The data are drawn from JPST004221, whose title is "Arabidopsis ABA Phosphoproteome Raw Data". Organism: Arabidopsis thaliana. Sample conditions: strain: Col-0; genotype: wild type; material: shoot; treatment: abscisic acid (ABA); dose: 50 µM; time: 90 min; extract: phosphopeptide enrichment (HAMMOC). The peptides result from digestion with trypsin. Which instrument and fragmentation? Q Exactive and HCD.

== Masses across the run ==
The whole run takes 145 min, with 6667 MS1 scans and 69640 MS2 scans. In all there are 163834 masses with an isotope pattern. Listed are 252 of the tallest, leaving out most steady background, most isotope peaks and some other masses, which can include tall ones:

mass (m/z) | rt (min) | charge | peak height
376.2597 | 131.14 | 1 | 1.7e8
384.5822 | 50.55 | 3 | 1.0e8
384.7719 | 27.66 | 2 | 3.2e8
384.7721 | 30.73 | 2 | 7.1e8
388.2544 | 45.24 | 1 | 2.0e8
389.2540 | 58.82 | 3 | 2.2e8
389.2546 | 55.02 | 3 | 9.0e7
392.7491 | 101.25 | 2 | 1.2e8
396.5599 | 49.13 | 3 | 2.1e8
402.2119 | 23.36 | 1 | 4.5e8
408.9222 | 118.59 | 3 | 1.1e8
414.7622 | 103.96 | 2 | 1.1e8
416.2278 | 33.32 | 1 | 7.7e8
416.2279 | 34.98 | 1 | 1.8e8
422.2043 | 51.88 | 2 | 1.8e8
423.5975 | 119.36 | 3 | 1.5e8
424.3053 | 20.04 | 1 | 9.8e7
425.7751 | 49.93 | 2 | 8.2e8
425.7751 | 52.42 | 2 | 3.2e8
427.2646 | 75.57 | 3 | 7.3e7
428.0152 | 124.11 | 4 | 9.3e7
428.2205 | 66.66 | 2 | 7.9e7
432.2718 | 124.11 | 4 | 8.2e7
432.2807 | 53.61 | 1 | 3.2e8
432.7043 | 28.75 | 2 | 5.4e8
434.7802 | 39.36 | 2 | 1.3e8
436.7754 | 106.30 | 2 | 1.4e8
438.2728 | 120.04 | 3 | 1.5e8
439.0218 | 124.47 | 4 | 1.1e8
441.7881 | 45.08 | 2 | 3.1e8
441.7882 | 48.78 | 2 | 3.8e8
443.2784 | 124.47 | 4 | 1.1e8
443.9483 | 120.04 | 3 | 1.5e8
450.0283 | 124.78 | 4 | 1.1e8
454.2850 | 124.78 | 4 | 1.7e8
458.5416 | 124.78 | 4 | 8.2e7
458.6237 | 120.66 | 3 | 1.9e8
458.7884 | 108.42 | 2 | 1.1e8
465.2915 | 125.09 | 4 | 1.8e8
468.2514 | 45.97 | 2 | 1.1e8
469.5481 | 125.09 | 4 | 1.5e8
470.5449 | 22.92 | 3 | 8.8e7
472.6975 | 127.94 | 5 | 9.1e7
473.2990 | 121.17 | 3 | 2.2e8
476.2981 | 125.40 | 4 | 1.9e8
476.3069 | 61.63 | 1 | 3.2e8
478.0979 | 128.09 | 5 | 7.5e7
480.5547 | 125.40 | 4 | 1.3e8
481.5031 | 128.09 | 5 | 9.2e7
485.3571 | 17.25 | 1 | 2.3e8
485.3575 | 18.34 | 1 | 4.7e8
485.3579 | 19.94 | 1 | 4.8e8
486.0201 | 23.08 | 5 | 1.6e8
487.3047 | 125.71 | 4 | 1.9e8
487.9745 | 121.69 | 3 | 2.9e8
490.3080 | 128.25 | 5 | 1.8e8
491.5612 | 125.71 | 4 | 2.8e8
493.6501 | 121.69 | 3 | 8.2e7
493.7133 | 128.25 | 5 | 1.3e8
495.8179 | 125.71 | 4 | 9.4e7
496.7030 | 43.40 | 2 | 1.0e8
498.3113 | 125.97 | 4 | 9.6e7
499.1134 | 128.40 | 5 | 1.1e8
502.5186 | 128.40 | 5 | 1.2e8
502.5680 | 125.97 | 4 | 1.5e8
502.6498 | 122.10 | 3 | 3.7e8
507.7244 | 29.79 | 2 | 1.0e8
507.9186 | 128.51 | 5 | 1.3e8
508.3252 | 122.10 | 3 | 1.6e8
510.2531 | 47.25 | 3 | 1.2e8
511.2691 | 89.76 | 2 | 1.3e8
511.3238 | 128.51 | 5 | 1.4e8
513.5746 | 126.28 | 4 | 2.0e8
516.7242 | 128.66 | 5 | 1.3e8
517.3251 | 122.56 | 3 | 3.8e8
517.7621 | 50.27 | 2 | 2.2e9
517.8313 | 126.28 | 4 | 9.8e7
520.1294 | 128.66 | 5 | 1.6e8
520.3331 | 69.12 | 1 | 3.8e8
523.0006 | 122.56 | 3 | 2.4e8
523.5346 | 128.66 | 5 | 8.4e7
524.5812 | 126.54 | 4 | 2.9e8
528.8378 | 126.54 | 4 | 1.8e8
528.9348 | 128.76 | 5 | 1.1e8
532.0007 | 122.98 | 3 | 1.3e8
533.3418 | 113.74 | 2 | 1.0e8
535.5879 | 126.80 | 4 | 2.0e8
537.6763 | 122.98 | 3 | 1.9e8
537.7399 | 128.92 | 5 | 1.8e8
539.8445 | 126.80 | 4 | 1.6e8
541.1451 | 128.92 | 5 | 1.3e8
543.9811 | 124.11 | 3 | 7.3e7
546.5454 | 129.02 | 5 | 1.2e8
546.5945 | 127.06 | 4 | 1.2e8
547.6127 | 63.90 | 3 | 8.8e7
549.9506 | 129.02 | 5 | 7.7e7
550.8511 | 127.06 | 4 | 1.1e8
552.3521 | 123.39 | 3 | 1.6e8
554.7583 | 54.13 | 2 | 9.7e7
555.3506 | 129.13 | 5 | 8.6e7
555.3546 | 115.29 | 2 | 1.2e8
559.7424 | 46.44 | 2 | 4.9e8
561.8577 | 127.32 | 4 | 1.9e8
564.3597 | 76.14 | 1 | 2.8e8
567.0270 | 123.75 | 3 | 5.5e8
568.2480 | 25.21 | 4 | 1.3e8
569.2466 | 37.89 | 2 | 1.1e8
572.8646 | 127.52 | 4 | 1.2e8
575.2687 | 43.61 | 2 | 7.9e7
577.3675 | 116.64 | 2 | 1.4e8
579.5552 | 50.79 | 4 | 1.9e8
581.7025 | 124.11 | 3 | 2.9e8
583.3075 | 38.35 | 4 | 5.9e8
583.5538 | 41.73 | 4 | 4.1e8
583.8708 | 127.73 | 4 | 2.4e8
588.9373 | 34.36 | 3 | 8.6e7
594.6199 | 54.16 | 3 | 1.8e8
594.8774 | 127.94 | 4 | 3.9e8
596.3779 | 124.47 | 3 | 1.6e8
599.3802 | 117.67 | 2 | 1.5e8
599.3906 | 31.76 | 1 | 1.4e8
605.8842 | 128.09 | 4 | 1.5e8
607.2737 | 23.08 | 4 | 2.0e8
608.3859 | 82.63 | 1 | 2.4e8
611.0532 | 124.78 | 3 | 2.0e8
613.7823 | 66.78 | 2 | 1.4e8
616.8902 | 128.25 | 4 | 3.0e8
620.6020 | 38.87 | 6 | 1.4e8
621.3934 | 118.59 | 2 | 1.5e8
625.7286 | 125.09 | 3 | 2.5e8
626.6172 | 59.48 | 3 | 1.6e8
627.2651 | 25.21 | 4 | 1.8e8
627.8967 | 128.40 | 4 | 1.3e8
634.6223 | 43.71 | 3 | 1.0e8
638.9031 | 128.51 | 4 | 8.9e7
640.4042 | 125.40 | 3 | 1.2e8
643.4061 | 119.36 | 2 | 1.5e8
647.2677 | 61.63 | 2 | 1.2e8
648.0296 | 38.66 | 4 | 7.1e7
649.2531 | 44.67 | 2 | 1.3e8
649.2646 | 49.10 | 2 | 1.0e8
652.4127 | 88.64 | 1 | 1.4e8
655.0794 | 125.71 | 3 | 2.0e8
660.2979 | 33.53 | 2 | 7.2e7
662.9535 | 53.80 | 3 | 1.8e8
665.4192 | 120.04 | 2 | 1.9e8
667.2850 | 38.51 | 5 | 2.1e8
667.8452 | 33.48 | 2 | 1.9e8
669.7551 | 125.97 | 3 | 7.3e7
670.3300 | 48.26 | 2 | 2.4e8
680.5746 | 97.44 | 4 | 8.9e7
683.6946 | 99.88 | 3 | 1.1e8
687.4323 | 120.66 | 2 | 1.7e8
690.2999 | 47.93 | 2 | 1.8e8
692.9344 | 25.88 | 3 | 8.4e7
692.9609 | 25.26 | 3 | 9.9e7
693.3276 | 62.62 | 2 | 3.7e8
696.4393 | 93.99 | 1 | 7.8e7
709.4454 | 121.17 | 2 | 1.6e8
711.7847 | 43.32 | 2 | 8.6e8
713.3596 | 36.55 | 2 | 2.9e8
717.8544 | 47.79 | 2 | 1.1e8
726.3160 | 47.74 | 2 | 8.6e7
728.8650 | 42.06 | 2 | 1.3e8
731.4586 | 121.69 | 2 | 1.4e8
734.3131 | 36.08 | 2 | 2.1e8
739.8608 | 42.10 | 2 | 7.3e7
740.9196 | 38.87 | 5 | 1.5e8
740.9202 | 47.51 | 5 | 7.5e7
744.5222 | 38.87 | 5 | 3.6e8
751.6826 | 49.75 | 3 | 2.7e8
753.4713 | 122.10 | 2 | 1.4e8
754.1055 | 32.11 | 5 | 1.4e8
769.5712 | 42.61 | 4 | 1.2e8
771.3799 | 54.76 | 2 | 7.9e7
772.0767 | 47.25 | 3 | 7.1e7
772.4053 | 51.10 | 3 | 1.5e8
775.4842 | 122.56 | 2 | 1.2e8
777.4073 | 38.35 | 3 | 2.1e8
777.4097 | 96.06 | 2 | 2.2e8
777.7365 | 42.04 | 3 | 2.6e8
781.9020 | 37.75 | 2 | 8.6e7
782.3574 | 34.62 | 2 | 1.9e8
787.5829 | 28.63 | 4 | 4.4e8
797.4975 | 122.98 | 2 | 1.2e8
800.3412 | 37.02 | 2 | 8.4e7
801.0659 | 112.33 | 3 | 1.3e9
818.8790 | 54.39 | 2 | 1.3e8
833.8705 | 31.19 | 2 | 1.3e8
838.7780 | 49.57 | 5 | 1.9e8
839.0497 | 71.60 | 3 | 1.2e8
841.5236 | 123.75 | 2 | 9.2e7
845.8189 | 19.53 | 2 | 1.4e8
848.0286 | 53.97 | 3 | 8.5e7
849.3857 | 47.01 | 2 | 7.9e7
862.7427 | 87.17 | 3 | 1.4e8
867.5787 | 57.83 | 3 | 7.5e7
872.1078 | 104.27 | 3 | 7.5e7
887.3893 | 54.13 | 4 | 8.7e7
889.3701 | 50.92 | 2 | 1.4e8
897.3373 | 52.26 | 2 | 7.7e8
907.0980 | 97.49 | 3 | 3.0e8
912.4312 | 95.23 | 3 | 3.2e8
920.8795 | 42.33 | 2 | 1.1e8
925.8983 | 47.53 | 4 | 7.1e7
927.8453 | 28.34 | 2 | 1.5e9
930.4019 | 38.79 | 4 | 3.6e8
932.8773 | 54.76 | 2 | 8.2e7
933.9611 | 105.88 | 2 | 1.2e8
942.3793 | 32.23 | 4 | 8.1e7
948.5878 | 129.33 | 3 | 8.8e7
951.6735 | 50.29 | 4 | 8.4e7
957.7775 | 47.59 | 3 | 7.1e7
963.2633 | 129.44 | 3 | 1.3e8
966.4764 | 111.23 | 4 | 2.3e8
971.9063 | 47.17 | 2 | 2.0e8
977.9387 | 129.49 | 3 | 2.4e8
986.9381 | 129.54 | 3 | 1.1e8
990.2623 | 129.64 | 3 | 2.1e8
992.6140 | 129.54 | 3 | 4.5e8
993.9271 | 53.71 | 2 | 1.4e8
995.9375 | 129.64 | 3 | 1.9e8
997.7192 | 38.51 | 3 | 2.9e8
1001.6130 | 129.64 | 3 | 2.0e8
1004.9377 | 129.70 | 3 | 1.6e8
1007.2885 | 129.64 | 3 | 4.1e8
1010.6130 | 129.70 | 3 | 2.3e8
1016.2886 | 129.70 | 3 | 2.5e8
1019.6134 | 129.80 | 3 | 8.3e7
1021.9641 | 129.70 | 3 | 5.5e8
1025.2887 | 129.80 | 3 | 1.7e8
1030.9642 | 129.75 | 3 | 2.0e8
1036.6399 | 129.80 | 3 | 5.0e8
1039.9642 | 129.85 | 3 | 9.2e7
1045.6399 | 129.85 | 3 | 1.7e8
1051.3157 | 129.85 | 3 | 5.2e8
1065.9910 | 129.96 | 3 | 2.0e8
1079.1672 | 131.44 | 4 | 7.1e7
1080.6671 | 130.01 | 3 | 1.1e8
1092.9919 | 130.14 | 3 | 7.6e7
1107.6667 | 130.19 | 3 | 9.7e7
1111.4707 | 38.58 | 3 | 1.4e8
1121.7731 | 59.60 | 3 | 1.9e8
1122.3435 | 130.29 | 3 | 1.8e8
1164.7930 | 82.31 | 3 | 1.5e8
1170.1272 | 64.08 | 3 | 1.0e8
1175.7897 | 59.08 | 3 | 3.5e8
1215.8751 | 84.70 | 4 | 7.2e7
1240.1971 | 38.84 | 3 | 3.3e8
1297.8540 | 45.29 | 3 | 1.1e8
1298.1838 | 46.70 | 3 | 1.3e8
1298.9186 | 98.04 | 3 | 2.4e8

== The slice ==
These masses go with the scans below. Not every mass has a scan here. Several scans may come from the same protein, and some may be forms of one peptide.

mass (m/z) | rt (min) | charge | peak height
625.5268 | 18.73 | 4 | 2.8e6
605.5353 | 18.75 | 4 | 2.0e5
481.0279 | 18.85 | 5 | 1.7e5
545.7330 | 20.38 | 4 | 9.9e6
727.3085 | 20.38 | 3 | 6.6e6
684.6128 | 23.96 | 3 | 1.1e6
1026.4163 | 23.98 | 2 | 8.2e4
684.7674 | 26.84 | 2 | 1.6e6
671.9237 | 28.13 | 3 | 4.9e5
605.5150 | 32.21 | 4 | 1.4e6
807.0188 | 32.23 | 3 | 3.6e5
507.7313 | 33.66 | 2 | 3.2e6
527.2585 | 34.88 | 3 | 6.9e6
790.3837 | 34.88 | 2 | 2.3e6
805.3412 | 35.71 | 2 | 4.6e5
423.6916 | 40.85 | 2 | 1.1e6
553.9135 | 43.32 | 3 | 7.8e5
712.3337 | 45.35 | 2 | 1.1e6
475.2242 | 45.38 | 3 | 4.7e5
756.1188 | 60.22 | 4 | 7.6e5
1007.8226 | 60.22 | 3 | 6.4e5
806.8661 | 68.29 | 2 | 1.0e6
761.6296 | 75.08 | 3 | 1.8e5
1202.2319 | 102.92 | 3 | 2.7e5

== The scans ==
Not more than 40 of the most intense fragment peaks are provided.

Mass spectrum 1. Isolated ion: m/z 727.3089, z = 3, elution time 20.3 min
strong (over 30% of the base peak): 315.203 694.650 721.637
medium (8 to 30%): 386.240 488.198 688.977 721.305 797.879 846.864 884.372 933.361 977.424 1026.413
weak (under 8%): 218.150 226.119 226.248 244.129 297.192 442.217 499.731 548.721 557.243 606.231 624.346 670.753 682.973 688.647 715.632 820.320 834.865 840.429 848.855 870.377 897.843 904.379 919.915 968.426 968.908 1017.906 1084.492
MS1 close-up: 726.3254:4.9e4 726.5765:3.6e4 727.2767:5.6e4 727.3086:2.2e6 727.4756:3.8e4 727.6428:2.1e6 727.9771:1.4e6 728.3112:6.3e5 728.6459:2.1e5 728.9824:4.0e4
Marked peaks: y2 at 218.150 | b2-H2O at 226.119 | b2 at 244.129 | y3-H2O at 297.192 | y3 at 315.203 | y4 at 386.240 | b8-H3PO4 2+ at 442.217 | b4 at 488.198 | b9-H3PO4 2+ at 499.731 | b9 2+ at 548.721 | b10-H3PO4 2+ at 557.243 | b10 2+ at 606.231 | y6 at 624.346 | b11 2+ at 670.753 | precursor-H3PO4 3+ at 694.650 | precursor-H2O 3+ at 721.305 | precursor-NH3 3+ at 721.637 | y15-H3PO4 2+ at 797.879 | y8 at 840.429 | y15 2+ at 846.864 | b15-H3PO4 2+ at 848.855 | b16-H3PO4 2+ at 884.372 | b15 2+ at 897.843 | y16 2+ at 904.379 | y17-H3PO4 2+ at 919.915 | b16 2+ at 933.361 | b18-H3PO4 2+ at 968.426 | y17 2+ at 968.908 | y18-H3PO4 2+ at 977.424 | y18-NH3 2+ at 1017.906 | y18 2+ at 1026.413 | y10 at 1084.492
Sequence: KDEDVRAS(ph)DDESETHAPAK (confidence 0.99)
Protein: RNA polymerase II transcriptional coactivator KIWI (KIWI, O65154)

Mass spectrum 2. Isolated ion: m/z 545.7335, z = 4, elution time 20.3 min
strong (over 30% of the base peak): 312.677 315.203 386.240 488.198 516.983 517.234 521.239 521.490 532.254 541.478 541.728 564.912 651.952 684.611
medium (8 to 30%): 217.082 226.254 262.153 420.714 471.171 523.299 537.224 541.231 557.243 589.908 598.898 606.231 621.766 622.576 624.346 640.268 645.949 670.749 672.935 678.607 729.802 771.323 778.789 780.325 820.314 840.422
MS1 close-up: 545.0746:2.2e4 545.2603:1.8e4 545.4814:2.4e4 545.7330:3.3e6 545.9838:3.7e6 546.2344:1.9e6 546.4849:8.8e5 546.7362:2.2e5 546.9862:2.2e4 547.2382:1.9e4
The same neutral mass as scan 1, at another charge and at about the same time. Shared peaks include that scan's b4, b10 2+, b11 2+, y3, y4, y6 and y8.
Marked peaks: internal ES at 217.082 | y5 2+ at 262.153 | y6 2+ at 312.677 | y3 at 315.203 | y4 at 386.240 | y8 2+ at 420.714 | b4-NH3 at 471.171 | b4 at 488.198 | precursor-H3PO4 4+ at 521.239 | precursor-H3PO4 4+ iso1 at 521.490 | y5 at 523.299 | precursor-H2O 4+ at 541.231 | precursor-NH3 4+ at 541.478 | precursor-NH3 4+ iso1 at 541.728 | b10-H3PO4 2+ at 557.243 | y15 3+ at 564.912 | b15 3+ at 598.898 | b10 2+ at 606.231 | b11-H3PO4 2+ at 621.766 | b16 3+ at 622.576 | y6 at 624.346 | b11 2+ at 670.749 | b18 3+ at 678.607 | y18 3+ at 684.611 | b13-H3PO4 2+ at 729.802 | b13 2+ at 778.789 | b14-H3PO4 2+ at 780.325 | b14-H2O 2+ at 820.314 | y8 at 840.422
Sequence: KDEDVRAS(ph)DDESETHAPAK (confidence 0.99)
Protein: RNA polymerase II transcriptional coactivator KIWI (KIWI, O65154)

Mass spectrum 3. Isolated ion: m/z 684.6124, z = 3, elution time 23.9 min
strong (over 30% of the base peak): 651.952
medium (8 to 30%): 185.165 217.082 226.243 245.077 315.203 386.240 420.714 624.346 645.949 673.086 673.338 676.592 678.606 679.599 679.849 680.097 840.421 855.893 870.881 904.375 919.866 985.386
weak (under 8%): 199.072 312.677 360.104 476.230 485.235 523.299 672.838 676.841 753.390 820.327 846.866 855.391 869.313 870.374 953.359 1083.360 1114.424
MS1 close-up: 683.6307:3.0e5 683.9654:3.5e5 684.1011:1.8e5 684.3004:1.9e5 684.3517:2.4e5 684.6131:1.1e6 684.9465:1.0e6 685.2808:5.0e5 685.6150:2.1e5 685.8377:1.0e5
Relative to scan 1, this peptide measures about 128.09 Da lighter. Shared peaks include that scan's y3, y4, y6, y8, y15 2+ and y16 2+. Shifted by that mass, divided by the ion's charge: that scan's b4 to 360.104 (b3 here), b16 2+ to 869.313 (b15 2+ here).
Marked peaks: a2 at 217.082 | b2 at 245.077 | y6 2+ at 312.677 | y3 at 315.203 | b3 at 360.104 | y4 at 386.240 | y8 2+ at 420.714 | y9-H2O 2+ at 476.230 | y9 2+ at 485.235 | y5 at 523.299 | y6 at 624.346 | precursor-H3PO4 3+ at 651.952 | precursor-H2O 3+ at 678.606 | y7 at 753.390 | b15-H3PO4 2+ at 820.327 | y8 at 840.421 | y15 2+ at 846.866 | y16-H3PO4 2+ at 855.391 | y16-H3PO4 2+ iso1 at 855.893 | b15 2+ at 869.313 | y16 2+ at 904.375 | b17 2+ at 953.359 | b9-H3PO4 at 985.386 | b9 at 1083.360 | b10-H3PO4 at 1114.424
Sequence: DEDVRAS(ph)DDESETHAPAK (confidence 0.99)
Protein: RNA polymerase II transcriptional coactivator KIWI (KIWI, O65154)

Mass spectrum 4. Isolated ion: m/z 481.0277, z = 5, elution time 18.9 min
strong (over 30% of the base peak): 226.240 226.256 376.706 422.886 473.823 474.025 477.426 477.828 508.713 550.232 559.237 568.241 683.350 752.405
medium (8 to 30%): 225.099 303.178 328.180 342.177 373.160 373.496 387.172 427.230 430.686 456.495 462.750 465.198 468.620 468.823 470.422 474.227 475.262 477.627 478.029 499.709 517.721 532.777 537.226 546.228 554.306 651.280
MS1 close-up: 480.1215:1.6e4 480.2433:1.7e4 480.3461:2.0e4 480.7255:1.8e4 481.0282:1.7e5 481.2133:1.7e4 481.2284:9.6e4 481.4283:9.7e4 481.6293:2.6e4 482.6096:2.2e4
Marked peaks: b2 at 225.099 | y3 at 303.178 | y7 2+ at 328.180 | y8 2+ at 376.706 | b6 2+ at 387.172 | y9 2+ at 427.230 | b7 2+ at 430.686 | y10 2+ at 462.750 | b8-H2O 2+ at 465.198 | precursor-H2O 5+ at 477.426 | precursor-NH3 5+ at 477.627 | precursor-NH3 5+ iso1 at 477.828 | precursor-NH3 5+ iso2 at 478.029 | b9-H2O 2+ at 508.713 | b9 2+ at 517.721 | y12-H2O 2+ at 532.777 | y6 at 554.306 | b10-H2O 2+ at 559.237 | b10 2+ at 568.241 | b12-H2O 2+ at 651.280 | y8 at 752.405
Sequence: HSHHHHSSSTPSSAATPTPT(-h2o)AGAR (confidence 0.20); alternatively HSHHHHSSSTPSSAATPT(-h2o)PTAGAR (confidence 0.15); alternatively other (confidence 0.65)
The fragments leave the site open.
Protein: Universal stress protein PHOS32 (PHOS32, Q8VYN9), if the peptide is right

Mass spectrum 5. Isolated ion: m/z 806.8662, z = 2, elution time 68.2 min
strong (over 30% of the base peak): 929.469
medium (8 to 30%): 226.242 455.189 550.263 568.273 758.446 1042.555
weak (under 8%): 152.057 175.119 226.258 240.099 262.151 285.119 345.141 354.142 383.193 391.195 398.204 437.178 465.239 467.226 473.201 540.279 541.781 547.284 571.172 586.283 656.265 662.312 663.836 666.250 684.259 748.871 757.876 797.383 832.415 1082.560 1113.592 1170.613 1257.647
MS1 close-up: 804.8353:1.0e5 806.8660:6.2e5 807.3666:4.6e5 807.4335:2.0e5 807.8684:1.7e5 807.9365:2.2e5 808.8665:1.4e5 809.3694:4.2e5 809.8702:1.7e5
Marked peaks: y1 at 175.119 | y2 at 262.151 | b4-H3PO4 at 345.141 | internal PGID at 383.193 | y3 at 391.195 | y9 2+ at 465.239 | b6-H3PO4 at 473.201 | y5 at 547.284 | b6 at 571.172 | b7-H3PO4 at 586.283 | a7 at 656.265 | y6 at 662.312 | y14-H3PO4 2+ at 663.836 | b7-H2O at 666.250 | b7 at 684.259 | precursor-H3PO4 2+ at 757.876 | y8 at 832.415 | y9 at 929.469 | y10 at 1042.555 | y11 at 1113.592 | y12 at 1170.613 | y13 at 1257.647
Sequence: TSS(ph)SGALPGIDGVESR (confidence 0.75); alternatively TS(ph)SSGALPGIDGVESR (confidence 0.10); alternatively TSSS(ph)GALPGIDGVESR (confidence 0.10); alternatively T(ph)SSSGALPGIDGVESR (confidence 0.05)
The fragments leave the site open.
Protein: hypothetical protein (AT9943_LOCUS19686, A0A7G2FBB6)

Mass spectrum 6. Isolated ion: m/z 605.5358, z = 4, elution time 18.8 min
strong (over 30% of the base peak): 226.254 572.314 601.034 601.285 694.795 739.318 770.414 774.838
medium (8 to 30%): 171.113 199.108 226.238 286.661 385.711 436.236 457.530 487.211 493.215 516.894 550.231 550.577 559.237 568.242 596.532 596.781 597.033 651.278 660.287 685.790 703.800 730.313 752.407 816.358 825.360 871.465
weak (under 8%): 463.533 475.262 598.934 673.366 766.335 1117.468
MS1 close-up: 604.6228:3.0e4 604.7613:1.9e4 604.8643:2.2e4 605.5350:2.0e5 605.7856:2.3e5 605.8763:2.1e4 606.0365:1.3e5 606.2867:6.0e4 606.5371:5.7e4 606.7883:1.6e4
Marked peaks: internal TP-CO at 171.113 | internal TP at 199.108 | y6 2+ at 286.661 | y8 2+ at 385.711 | y9 2+ at 436.236 | y5 at 475.262 | b14 3+ at 493.215 | b15 3+ at 516.894 | b16 3+ at 550.577 | b10-H2O 2+ at 559.237 | b10 2+ at 568.242 | y6 at 572.314 | precursor-H2O 4+ at 601.034 | precursor-NH3 4+ at 601.285 | b12-H2O 2+ at 651.278 | b12 2+ at 660.287 | y7 at 673.366 | b13-H2O 2+ at 694.795 | b13 2+ at 703.800 | b14-H2O 2+ at 730.313 | b14 2+ at 739.318 | y8-H2O at 752.407 | y8 at 770.414 | b15 2+ at 774.838 | b16-H2O 2+ at 816.358 | b16 2+ at 825.360 | y9 at 871.465 | b10-H2O at 1117.468
Sequence: HSHHHHSSSTPSSAATPTPTAGAR (confidence 0.90)
Protein: Universal stress protein PHOS32 (PHOS32, Q8VYN9)

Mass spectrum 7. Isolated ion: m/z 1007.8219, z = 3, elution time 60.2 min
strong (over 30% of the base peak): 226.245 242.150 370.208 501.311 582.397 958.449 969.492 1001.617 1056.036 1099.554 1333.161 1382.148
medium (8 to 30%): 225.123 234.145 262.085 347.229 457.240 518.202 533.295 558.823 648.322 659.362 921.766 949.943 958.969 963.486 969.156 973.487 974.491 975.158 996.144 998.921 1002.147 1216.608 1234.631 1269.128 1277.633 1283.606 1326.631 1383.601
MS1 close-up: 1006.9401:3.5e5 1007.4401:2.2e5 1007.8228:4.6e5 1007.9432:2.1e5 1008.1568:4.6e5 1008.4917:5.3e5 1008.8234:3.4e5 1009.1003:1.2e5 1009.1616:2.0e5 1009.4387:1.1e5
Marked peaks: b2-NH3 at 225.123 | b2 at 242.150 | b3 at 370.208 | b4 at 457.240 | y9 2+ at 501.311 | y10 2+ at 558.823 | y5 at 582.397 | y12 2+ at 659.362 | precursor-H3PO4 3+ at 975.158 | y9 at 1001.617 | precursor-NH3 3+ at 1002.147 | y21 2+ at 1056.036 | y22 2+ at 1099.554 | y26-H3PO4 2+ at 1277.633 | y26 2+ at 1326.631 | y27-NH3 2+ at 1382.148
Sequence: LQQSS(ph)SLSSSSSASSSLSNN(deam)GFSKPPLKK (confidence 0.90)
Protein: hypothetical protein (AN1_LOCUS5715, A0A654EN57)

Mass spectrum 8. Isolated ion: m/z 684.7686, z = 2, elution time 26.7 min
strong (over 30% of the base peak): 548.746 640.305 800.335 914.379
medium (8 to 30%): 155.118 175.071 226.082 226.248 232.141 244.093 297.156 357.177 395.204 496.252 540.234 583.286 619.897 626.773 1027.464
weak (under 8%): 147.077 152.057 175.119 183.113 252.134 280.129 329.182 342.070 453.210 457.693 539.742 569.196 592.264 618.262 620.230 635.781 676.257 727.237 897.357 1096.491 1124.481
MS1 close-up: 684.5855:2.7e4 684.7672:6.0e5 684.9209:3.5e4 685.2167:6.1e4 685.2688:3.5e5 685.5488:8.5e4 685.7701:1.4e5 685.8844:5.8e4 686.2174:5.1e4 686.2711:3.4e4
Marked peaks: a2 at 147.077 | b2 at 175.071 | y1 at 175.119 | y2 at 232.141 | b3-H3PO4 at 244.093 | b3 at 342.070 | b4-H3PO4 at 357.177 | y3 at 395.204 | y8 2+ at 457.693 | y4 at 496.252 | y10-H3PO4 2+ at 548.746 | b5 at 569.196 | y5 at 583.286 | y11-H3PO4 2+ at 592.264 | precursor-H3PO4 2+ at 635.781 | y6 at 640.305 | precursor-NH3 2+ at 676.257 | y7 at 800.335 | y8-NH3 at 897.357 | y8 at 914.379 | y9 at 1027.464 | y10-H3PO4 at 1096.491
Sequence: SSS(ph)LNC(cam)GSTYGR (confidence 0.99)
Protein: hypothetical protein (AN1_LOCUS5715, A0A654EN57)

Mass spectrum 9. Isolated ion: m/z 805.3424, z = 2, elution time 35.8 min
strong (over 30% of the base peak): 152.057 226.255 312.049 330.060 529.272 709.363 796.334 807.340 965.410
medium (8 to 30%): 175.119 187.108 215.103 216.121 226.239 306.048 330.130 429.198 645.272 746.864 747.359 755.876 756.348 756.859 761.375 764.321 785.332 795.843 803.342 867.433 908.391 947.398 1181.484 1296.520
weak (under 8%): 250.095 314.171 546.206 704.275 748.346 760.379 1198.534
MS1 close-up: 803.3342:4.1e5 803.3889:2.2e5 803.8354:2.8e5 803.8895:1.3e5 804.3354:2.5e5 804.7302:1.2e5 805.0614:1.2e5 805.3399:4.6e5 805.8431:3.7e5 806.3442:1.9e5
Marked peaks: y1 at 175.119 | a2 at 187.108 | b2 at 215.103 | b3 at 314.171 | internal DVD at 330.130 | b4 at 429.198 | y4 at 529.272 | b6 at 645.272 | y6-H3PO4 at 709.363 | precursor-H3PO4 2+ at 756.348 | b8-H2O at 785.332 | precursor-H2O 2+ at 796.334 | b8 at 803.342 | y6 at 807.340 | y8-H3PO4 at 867.433 | y7 at 908.391 | y8-H2O at 947.398 | y8 at 965.410 | y10 at 1181.484 | y11-H3PO4 at 1198.534 | y11 at 1296.520
Sequence: VDVDSEGTPT(ph)PQER (confidence 0.99)
Protein: DUF21 domain-containing protein At4g33700 (CBSDUF6, Q8VZI2)

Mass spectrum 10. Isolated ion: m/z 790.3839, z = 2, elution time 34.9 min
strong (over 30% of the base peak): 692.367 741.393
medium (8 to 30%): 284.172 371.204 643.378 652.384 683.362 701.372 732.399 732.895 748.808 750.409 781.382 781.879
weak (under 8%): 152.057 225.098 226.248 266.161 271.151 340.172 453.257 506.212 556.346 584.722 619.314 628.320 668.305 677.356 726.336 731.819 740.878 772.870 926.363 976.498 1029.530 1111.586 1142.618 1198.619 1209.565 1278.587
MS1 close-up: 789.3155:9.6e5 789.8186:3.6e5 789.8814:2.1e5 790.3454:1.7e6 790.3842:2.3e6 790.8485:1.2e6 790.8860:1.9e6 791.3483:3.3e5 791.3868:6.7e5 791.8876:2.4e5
Marked peaks: internal SH at 225.098 | y2-H2O at 266.161 | b2 at 271.151 | y2 at 284.172 | b3-H3PO4 at 340.172 | y3 at 371.204 | b4-H3PO4 at 453.257 | precursor-H3PO4 2+ at 741.393 | precursor-H2O 2+ at 781.382 | precursor-H2O 2+ iso1 at 781.879 | y10 at 1029.530 | b11-H3PO4 at 1111.586 | y11 at 1142.618 | b12-H3PO4 at 1198.619 | b11 at 1209.565 | b12-H2O at 1278.587
Sequence: RNS(ph)LGSSNSLLSHK (confidence 0.90)
Protein: Probable carboxylesterase 11 (CXE11, Q9LK21)

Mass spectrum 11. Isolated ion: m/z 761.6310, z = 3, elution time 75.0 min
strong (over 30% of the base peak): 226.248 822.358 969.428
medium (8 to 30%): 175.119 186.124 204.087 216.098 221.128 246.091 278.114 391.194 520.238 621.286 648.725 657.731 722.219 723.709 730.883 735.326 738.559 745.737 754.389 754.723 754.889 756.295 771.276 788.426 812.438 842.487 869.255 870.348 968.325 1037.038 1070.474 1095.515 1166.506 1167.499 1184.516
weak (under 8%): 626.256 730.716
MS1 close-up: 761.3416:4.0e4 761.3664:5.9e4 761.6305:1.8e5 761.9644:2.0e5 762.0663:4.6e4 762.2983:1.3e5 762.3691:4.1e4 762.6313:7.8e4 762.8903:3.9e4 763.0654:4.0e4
Marked peaks: y1 at 175.119 | internal NT at 216.098 | internal MN at 246.091 | b2 at 278.114 | y3 at 391.194 | y4 at 520.238 | y5 at 621.286 | b5 at 722.219 | y6 at 735.326 | b6-H3PO4 at 771.276 | y7 at 822.358 | b6 at 869.255 | b7-H3PO4 at 870.348 | b7 at 968.325 | y8 at 969.428 | y9 at 1070.474 | y10-H2O at 1166.506 | y10-NH3 at 1167.499 | y10 at 1184.516
Sequence: YNS(ph)NYM(ox)VMNTFSNTESER (confidence 0.98)
Protein: Sulfhydryl oxidase 1 (QSOX1, Q8W4J3)

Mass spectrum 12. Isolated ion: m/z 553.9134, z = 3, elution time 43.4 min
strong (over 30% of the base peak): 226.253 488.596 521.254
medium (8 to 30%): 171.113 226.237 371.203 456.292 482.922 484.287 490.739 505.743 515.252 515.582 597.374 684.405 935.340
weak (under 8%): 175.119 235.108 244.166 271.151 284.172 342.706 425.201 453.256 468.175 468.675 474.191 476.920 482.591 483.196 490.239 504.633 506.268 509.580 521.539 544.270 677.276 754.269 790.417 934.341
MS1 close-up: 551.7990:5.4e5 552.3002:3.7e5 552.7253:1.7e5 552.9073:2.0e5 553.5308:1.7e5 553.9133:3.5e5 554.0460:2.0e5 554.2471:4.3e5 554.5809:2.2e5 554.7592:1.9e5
Compared with scan 10, this peptide measures about 79.97 Da heavier. Shared peaks include scan 10's b2, y2 and y3.
Marked peaks: internal LG at 171.113 | b2 at 271.151 | y2 at 284.172 | y6 2+ at 342.706 | y3 at 371.203 | b4-H3PO4 at 453.256 | b9-H3PO4 2+ at 483.196 | y4 at 484.287 | y10-H3PO4 2+ at 506.268 | precursor-H3PO4 3+ at 521.254 | y5 at 597.374 | b6-H3PO4 at 677.276 | y6 at 684.405
Sequence: RNS(ph)LGS(ph)SNSLLSHK (confidence 0.70); alternatively RNS(ph)LGSS(ph)NSLLSHK (confidence 0.25)
The fragments leave the site open.
Protein: Probable carboxylesterase 11 (CXE11, Q9LK21)

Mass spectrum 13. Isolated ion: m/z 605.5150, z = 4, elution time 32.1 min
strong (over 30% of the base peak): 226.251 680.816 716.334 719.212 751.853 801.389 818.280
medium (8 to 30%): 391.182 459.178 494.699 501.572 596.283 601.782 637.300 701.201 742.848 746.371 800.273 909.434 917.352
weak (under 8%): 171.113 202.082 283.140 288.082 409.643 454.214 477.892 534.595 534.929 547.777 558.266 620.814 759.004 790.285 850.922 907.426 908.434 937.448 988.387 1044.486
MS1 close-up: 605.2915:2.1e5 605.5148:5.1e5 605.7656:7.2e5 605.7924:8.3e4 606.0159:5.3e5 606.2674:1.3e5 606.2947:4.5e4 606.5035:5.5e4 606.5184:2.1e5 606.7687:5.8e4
Marked peaks: internal VA at 171.113 | b3 at 202.082 | internal GDD at 288.082 | y3 at 391.182 | y7 2+ at 454.214 | y13 3+ at 477.892 | y14 3+ at 501.572 | y15 3+ at 534.595 | y15 3+ iso1 at 534.929 | y9 2+ at 558.266 | y10 2+ at 601.782 | y11 2+ at 637.300 | y12 2+ at 680.816 | b8-H2O at 701.201 | y13 2+ at 716.334 | b8 at 719.212 | y14-H2O 2+ at 742.848 | y14 2+ at 751.853 | y22 3+ at 759.004 | a9 at 790.285 | b9-H2O at 800.273 | y15 2+ at 801.389 | b9 at 818.280 | y16 2+ at 850.922 | y7 at 907.426 | y17 2+ at 908.434 | b10 at 917.352 | b11 at 988.387 | y8 at 1044.486
Sequence: SGGDDDGDVVAASASAHHEHIKDE (confidence 0.99)
Protein: Universal stress protein PHOS32 (PHOS32, Q8VYN9)

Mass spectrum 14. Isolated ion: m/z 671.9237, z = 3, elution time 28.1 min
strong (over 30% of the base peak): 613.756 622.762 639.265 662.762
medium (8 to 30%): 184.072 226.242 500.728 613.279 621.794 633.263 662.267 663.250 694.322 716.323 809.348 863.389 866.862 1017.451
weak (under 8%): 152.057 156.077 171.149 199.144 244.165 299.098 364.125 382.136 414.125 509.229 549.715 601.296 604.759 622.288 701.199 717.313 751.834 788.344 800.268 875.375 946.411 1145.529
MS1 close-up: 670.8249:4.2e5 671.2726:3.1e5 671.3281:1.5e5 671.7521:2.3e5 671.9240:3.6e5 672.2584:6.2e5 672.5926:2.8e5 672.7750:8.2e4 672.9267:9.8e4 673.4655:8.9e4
Marked peaks: y1 at 156.077 | b3-H3PO4 at 184.072 | b4-H3PO4 at 299.098 | b5-H3PO4 at 414.125 | y10 2+ at 509.229 | precursor-H3PO4 3+ at 639.265 | y14 2+ at 694.322 | b8-H3PO4 at 701.199 | y6 at 717.313 | y15 2+ at 751.834 | y7 at 788.344 | b9-H3PO4 at 800.268 | y16 2+ at 809.348 | y17 2+ at 866.862 | y8 at 875.375 | y9 at 946.411 | y10 at 1017.451
Sequence: S(ph)GGDDDGDVVAASASAHHEH (confidence 0.99)
Protein: Universal stress protein PHOS32 (PHOS32, Q8VYN9)

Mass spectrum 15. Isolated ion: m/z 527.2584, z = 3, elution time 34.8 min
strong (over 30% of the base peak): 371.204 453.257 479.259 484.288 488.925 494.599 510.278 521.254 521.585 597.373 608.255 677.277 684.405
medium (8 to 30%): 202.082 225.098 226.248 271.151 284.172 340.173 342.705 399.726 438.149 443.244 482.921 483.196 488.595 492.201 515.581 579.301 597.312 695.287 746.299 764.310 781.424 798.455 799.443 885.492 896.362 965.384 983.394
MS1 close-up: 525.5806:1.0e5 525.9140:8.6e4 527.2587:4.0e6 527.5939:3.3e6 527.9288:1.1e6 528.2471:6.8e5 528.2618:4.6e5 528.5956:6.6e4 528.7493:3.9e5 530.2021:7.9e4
Same neutral mass as scan 10, at another charge and at about the same time. Shared peaks include scan 10's b2, y2 and y3.
Marked peaks: internal SN at 202.082 | internal SH at 225.098 | b2 at 271.151 | y2 at 284.172 | b3-H3PO4 at 340.173 | y6 2+ at 342.705 | y3 at 371.204 | y7 2+ at 399.726 | b3 at 438.149 | y8 2+ at 443.244 | b4-H3PO4 at 453.257 | b9-H2O 2+ at 483.196 | y4 at 484.288 | b9 2+ at 492.201 | precursor-H3PO4 3+ at 494.599 | b5-H3PO4 at 510.278 | precursor-H2O 3+ at 521.254 | precursor-NH3 3+ at 521.585 | b6-H3PO4 at 597.312 | y5 at 597.373 | b5 at 608.255 | b6-H2O at 677.277 | y6 at 684.405 | b6 at 695.287 | b7-H2O at 764.310 | y7-NH3 at 781.424 | b8 at 896.362 | b9-H2O at 965.384 | b9 at 983.394
Sequence: RNS(ph)LGSSNSLLSHK (confidence 0.99)
Protein: Probable carboxylesterase 11 (CXE11, Q9LK21)

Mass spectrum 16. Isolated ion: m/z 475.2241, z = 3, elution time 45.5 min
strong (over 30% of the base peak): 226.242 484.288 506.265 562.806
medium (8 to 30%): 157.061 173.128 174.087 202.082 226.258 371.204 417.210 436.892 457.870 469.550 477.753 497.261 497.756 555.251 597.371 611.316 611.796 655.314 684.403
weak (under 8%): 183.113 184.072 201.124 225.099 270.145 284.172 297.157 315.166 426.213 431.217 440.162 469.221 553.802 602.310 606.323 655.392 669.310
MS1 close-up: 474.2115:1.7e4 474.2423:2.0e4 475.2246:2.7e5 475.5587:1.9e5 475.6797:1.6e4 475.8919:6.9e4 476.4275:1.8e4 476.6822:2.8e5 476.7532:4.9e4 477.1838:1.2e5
Compared with scan 15, the neutral mass is about 156.10 Da lighter. Shared peaks include scan 15's y2, y3, y4, y5 and y6.
Marked peaks: internal SL-CO at 173.128 | a2 at 174.087 | internal SL-H2O at 183.113 | b2-H2O at 184.072 | internal SL at 201.124 | b2 at 202.082 | internal SH at 225.099 | y2 at 284.172 | b3-H2O at 297.157 | b3 at 315.166 | y3 at 371.204 | precursor-H2O 3+ at 469.221 | precursor-NH3 3+ at 469.550 | y9-H3PO4 2+ at 477.753 | y4 at 484.288 | y10-H3PO4 2+ at 506.265 | y10 2+ at 555.251 | y11-H3PO4 2+ at 562.806 | y5 at 597.371 | y12-H3PO4 2+ at 606.323 | y11 2+ at 611.796 | y12 2+ at 655.314 | y6 at 684.403
Sequence: NSLGSS(ph)NSLLSHK (confidence 0.50); alternatively NSLGS(ph)SNSLLSHK (confidence 0.45)
The fragments leave the site open.
Protein: Probable carboxylesterase 11 (CXE11, Q9LK21)

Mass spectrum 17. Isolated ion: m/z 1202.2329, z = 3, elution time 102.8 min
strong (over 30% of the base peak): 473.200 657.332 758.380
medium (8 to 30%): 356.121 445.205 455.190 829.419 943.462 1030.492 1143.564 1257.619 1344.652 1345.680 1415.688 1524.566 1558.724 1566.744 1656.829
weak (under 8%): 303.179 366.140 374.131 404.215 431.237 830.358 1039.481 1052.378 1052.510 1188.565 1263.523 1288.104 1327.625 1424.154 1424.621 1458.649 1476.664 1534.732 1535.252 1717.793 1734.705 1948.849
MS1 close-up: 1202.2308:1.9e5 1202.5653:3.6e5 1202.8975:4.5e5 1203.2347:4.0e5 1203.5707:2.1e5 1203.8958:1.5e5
Marked peaks: y2 at 303.179 | b5-H2O at 356.121 | b5 at 374.131 | y3 at 431.237 | a6 at 445.205 | b6-H2O at 455.190 | b6 at 473.200 | y5 at 657.332 | y6 at 758.380 | y7 at 829.419 | y8 at 943.462 | y9 at 1030.492 | y11 at 1257.619 | y12-NH3 at 1327.625 | y12 at 1344.652 | y13 at 1415.688 | b15 at 1524.566 | y29 2+ at 1566.744 | y16 at 1656.829 | b17 at 1734.705 | b19 at 1948.849
Sequence: GGSGDVPPYDM(ox)GNNM(ox)PLTIGALASNLSNATPEQQR (confidence 0.99)
Protein: Polyadenylate-binding protein 2 (PAB2, P42731)

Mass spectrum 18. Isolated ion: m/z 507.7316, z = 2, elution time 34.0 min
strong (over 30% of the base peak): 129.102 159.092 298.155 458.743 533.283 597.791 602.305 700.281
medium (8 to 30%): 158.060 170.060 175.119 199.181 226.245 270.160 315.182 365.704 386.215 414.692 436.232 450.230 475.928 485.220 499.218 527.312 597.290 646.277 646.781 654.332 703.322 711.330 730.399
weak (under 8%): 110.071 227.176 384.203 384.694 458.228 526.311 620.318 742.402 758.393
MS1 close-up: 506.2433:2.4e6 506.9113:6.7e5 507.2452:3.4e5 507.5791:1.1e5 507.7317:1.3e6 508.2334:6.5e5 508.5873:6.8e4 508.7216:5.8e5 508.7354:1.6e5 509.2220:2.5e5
Marked peaks: immonium W at 159.092 | y1 at 175.119 | b2-NH3 at 298.155 | b2 at 315.182 | y6-H3PO4 2+ at 365.704 | b3-H3PO4 at 384.203 | y3 at 386.215 | y6 2+ at 414.692 | precursor-H3PO4 2+ at 458.743 | precursor-NH3 2+ at 499.218 | y4 at 533.283 | y5-H3PO4 at 602.305 | y5 at 700.281 | y6-H3PO4 at 730.399
Sequence: WKS(ph)FPNR (confidence 0.99)
Protein: DUF21 domain-containing protein At4g33700 (CBSDUF6, Q8VZI2) (or a close relative)

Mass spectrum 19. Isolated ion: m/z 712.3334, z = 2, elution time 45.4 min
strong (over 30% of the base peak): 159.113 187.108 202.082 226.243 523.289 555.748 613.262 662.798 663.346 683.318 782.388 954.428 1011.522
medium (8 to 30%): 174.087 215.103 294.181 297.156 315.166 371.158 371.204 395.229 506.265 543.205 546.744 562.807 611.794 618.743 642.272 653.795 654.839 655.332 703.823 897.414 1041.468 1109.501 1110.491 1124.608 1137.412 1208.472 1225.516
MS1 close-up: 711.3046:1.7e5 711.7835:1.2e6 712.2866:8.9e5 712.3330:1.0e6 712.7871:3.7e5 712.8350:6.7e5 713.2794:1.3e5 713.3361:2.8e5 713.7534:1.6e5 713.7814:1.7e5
Marked peaks: a2 at 174.087 | b2 at 202.082 | b3-H2O at 297.156 | b3 at 315.166 | y3 at 371.204 | y10-H3PO4 2+ at 506.265 | y10-NH3 2+ at 546.744 | y11-H3PO4 2+ at 562.807 | y11 2+ at 611.794 | precursor-H3PO4 2+ at 663.346 | precursor-NH3 2+ at 703.823 | y10-H3PO4 at 1011.522 | y10 at 1109.501 | y11-H3PO4 at 1124.608
Sequence: NSLGSSNS(ph)LLSHK (confidence 0.35); alternatively NSLGSS(ph)NSLLSHK (confidence 0.30); alternatively NSLGS(ph)SNSLLSHK (confidence 0.20); alternatively other (confidence 0.15)
The fragments leave the site open.
Protein: Probable carboxylesterase 11 (CXE11, Q9LK21)

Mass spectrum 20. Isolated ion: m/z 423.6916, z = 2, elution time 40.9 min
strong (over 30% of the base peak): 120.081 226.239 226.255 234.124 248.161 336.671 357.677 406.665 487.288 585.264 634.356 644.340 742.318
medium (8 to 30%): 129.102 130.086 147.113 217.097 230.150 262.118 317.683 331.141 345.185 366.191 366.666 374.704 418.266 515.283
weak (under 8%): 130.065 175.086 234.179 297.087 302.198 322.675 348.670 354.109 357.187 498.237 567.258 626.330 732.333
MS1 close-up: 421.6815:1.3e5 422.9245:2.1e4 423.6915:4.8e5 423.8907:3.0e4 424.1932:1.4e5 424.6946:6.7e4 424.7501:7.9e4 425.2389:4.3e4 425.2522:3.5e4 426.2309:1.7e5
Marked peaks: immonium F at 120.081 | y1-H2O at 129.102 | y1-NH3 at 130.086 | y1 at 147.113 | y2-H2O at 230.150 | a2 at 234.124 | y2 at 248.161 | b2 at 262.118 | y6-H3PO4 2+ at 317.683 | b3-H3PO4 at 331.141 | y6 2+ at 366.666 | precursor-H3PO4 2+ at 374.704 | y4 at 418.266 | y5-H3PO4 at 487.288 | y5-H2O at 567.258 | y5 at 585.264 | y6-H3PO4 at 634.356 | y6 at 732.333
Sequence: NFS(ph)GLTK (confidence 0.99)
Protein: Phosphate transporter PHO1 homolog 7 (PHO1-H7, Q6R8G3) (or a close relative)

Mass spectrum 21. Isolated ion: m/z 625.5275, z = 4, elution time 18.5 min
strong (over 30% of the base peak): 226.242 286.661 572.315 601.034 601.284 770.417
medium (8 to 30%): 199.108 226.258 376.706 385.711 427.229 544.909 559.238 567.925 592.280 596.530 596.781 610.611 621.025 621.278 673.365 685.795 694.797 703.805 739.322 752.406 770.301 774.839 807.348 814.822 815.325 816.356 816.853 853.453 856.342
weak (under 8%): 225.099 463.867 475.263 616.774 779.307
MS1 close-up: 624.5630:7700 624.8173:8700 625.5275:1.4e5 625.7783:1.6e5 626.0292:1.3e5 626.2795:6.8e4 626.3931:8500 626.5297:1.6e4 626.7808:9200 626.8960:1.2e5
Against scan 6, this peptide measures about 79.97 Da heavier. Shared peaks include scan 6's b14 2+, b15 2+, y5, y6, y6 2+, y7, y8 and y8 2+.
Marked peaks: internal TP at 199.108 | b2 at 225.099 | y6 2+ at 286.661 | y8-H2O 2+ at 376.706 | y8 2+ at 385.711 | y9-H3PO4 2+ at 427.229 | y5 at 475.263 | b10-H2O 2+ at 559.238 | y6 at 572.315 | precursor-H3PO4 4+ at 601.034 | precursor-H3PO4 4+ iso1 at 601.284 | b11 2+ at 616.774 | precursor-H2O 4+ at 621.025 | precursor-NH3 4+ at 621.278 | y7 at 673.365 | b13-H2O 2+ at 694.797 | b13 2+ at 703.805 | b14 2+ at 739.322 | y8-H2O at 752.406 | y8 at 770.417 | b15 2+ at 774.839 | b16-H3PO4 2+ at 816.356 | b16-H3PO4 2+ iso1 at 816.853 | y9-H3PO4 at 853.453 | b16-H2O 2+ at 856.342
Sequence: HSHHHHSSSTPSSAAT(ph)PTPTAGAR (confidence 0.60); alternatively HSHHHHS(ph)SSTPSSAATPTPTAGAR (confidence 0.05); alternatively HSHHHHSSST(ph)PSSAATPTPTAGAR (confidence 0.05); alternatively HSHHHHSS(ph)STPSSAATPTPTAGAR (confidence 0.05); alternatively other (confidence 0.25)
The fragments leave the site open.
Protein: Universal stress protein PHOS32 (PHOS32, Q8VYN9), if the peptide is right

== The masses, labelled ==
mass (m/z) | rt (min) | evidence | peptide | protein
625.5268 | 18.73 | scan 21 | HSHHHHSSSTPSSAAT(ph)PTPTAGAR (uncertain) | PHOS32, if the peptide is right
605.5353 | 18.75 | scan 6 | HSHHHHSSSTPSSAATPTPTAGAR | PHOS32
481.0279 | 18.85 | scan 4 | HSHHHHSSSTPSSAATPTPT(-h2o)AGAR (only a guess) | PHOS32, if the peptide is right
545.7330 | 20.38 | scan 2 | KDEDVRAS(ph)DDESETHAPAK | KIWI
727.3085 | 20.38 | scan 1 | KDEDVRAS(ph)DDESETHAPAK | KIWI
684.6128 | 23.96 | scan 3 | DEDVRAS(ph)DDESETHAPAK | KIWI
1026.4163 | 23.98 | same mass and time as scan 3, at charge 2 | DEDVRAS(ph)DDESETHAPAK | KIWI
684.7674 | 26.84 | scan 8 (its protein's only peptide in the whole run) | SSS(ph)LNC(cam)GSTYGR | hypothetical protein (A0A654EN57) (rests on one peptide)
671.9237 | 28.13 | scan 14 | S(ph)GGDDDGDVVAASASAHHEH | PHOS32
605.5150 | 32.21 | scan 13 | SGGDDDGDVVAASASAHHEHIKDE | PHOS32
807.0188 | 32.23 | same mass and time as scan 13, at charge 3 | SGGDDDGDVVAASASAHHEHIKDE | PHOS32
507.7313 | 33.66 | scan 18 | WKS(ph)FPNR | CBSDUF6 (or a close relative)
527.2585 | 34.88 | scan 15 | RNS(ph)LGSSNSLLSHK | CXE11
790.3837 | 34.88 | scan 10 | RNS(ph)LGSSNSLLSHK | CXE11
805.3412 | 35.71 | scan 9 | VDVDSEGTPT(ph)PQER | CBSDUF6
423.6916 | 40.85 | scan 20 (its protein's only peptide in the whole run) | NFS(ph)GLTK | PHO1-H7 (or a close relative) (rests on one peptide)
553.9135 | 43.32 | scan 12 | RNS(ph)LGS(ph)SNSLLSHK (site uncertain) | CXE11
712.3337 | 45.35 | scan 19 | NSLGSSNS(ph)LLSHK (site uncertain) | CXE11
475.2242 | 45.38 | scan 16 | NSLGSS(ph)NSLLSHK (site uncertain) | CXE11
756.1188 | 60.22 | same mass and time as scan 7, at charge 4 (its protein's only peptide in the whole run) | LQQSS(ph)SLSSSSSASSSLSNN(deam)GFSKPPLKK | hypothetical protein (A0A654EN57) (rests on one peptide)
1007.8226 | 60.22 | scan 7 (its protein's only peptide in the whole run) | LQQSS(ph)SLSSSSSASSSLSNN(deam)GFSKPPLKK | hypothetical protein (A0A654EN57) (rests on one peptide)
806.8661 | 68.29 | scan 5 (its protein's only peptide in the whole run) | TSS(ph)SGALPGIDGVESR (site uncertain) | hypothetical protein (A0A7G2FBB6) (rests on one peptide)
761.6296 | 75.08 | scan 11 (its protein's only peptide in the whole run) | YNS(ph)NYM(ox)VMNTFSNTESER | QSOX1 (rests on one peptide)
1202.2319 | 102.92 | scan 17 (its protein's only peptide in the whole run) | GGSGDVPPYDM(ox)GNNM(ox)PLTIGALASNLSNATPEQQR | PAB2 (rests on one peptide)

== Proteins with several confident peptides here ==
- Scans 1, 2 and 3: 2 peptides of RNA polymerase II transcriptional coactivator KIWI (KIWI, O65154). These scans cover residues 8-26 of its 107 residues.
- Scans 6, 13 and 14: 3 peptides of Universal stress protein PHOS32 (PHOS32, Q8VYN9). These scans cover residues 24-47 and 219-242 of its 242 residues. Scans 4 and 21 may belong here too.
- Scans 7 and 8: 2 peptides of hypothetical protein (AN1_LOCUS5715, A0A654EN57). These scans cover residues 144-155 and 190-218 of its 265 residues.
- Scans 9 and 18: 2 peptides of DUF21 domain-containing protein At4g33700 (CBSDUF6, Q8VZI2). These scans cover residues 327-340 and 351-357 of its 424 residues. 1 of the peptides could also come from a close relative.
- Scans 10, 12, 15, 16 and 19: 2 peptides of Probable carboxylesterase 11 (CXE11, Q9LK21). These scans cover residues 113-126 of its 460 residues.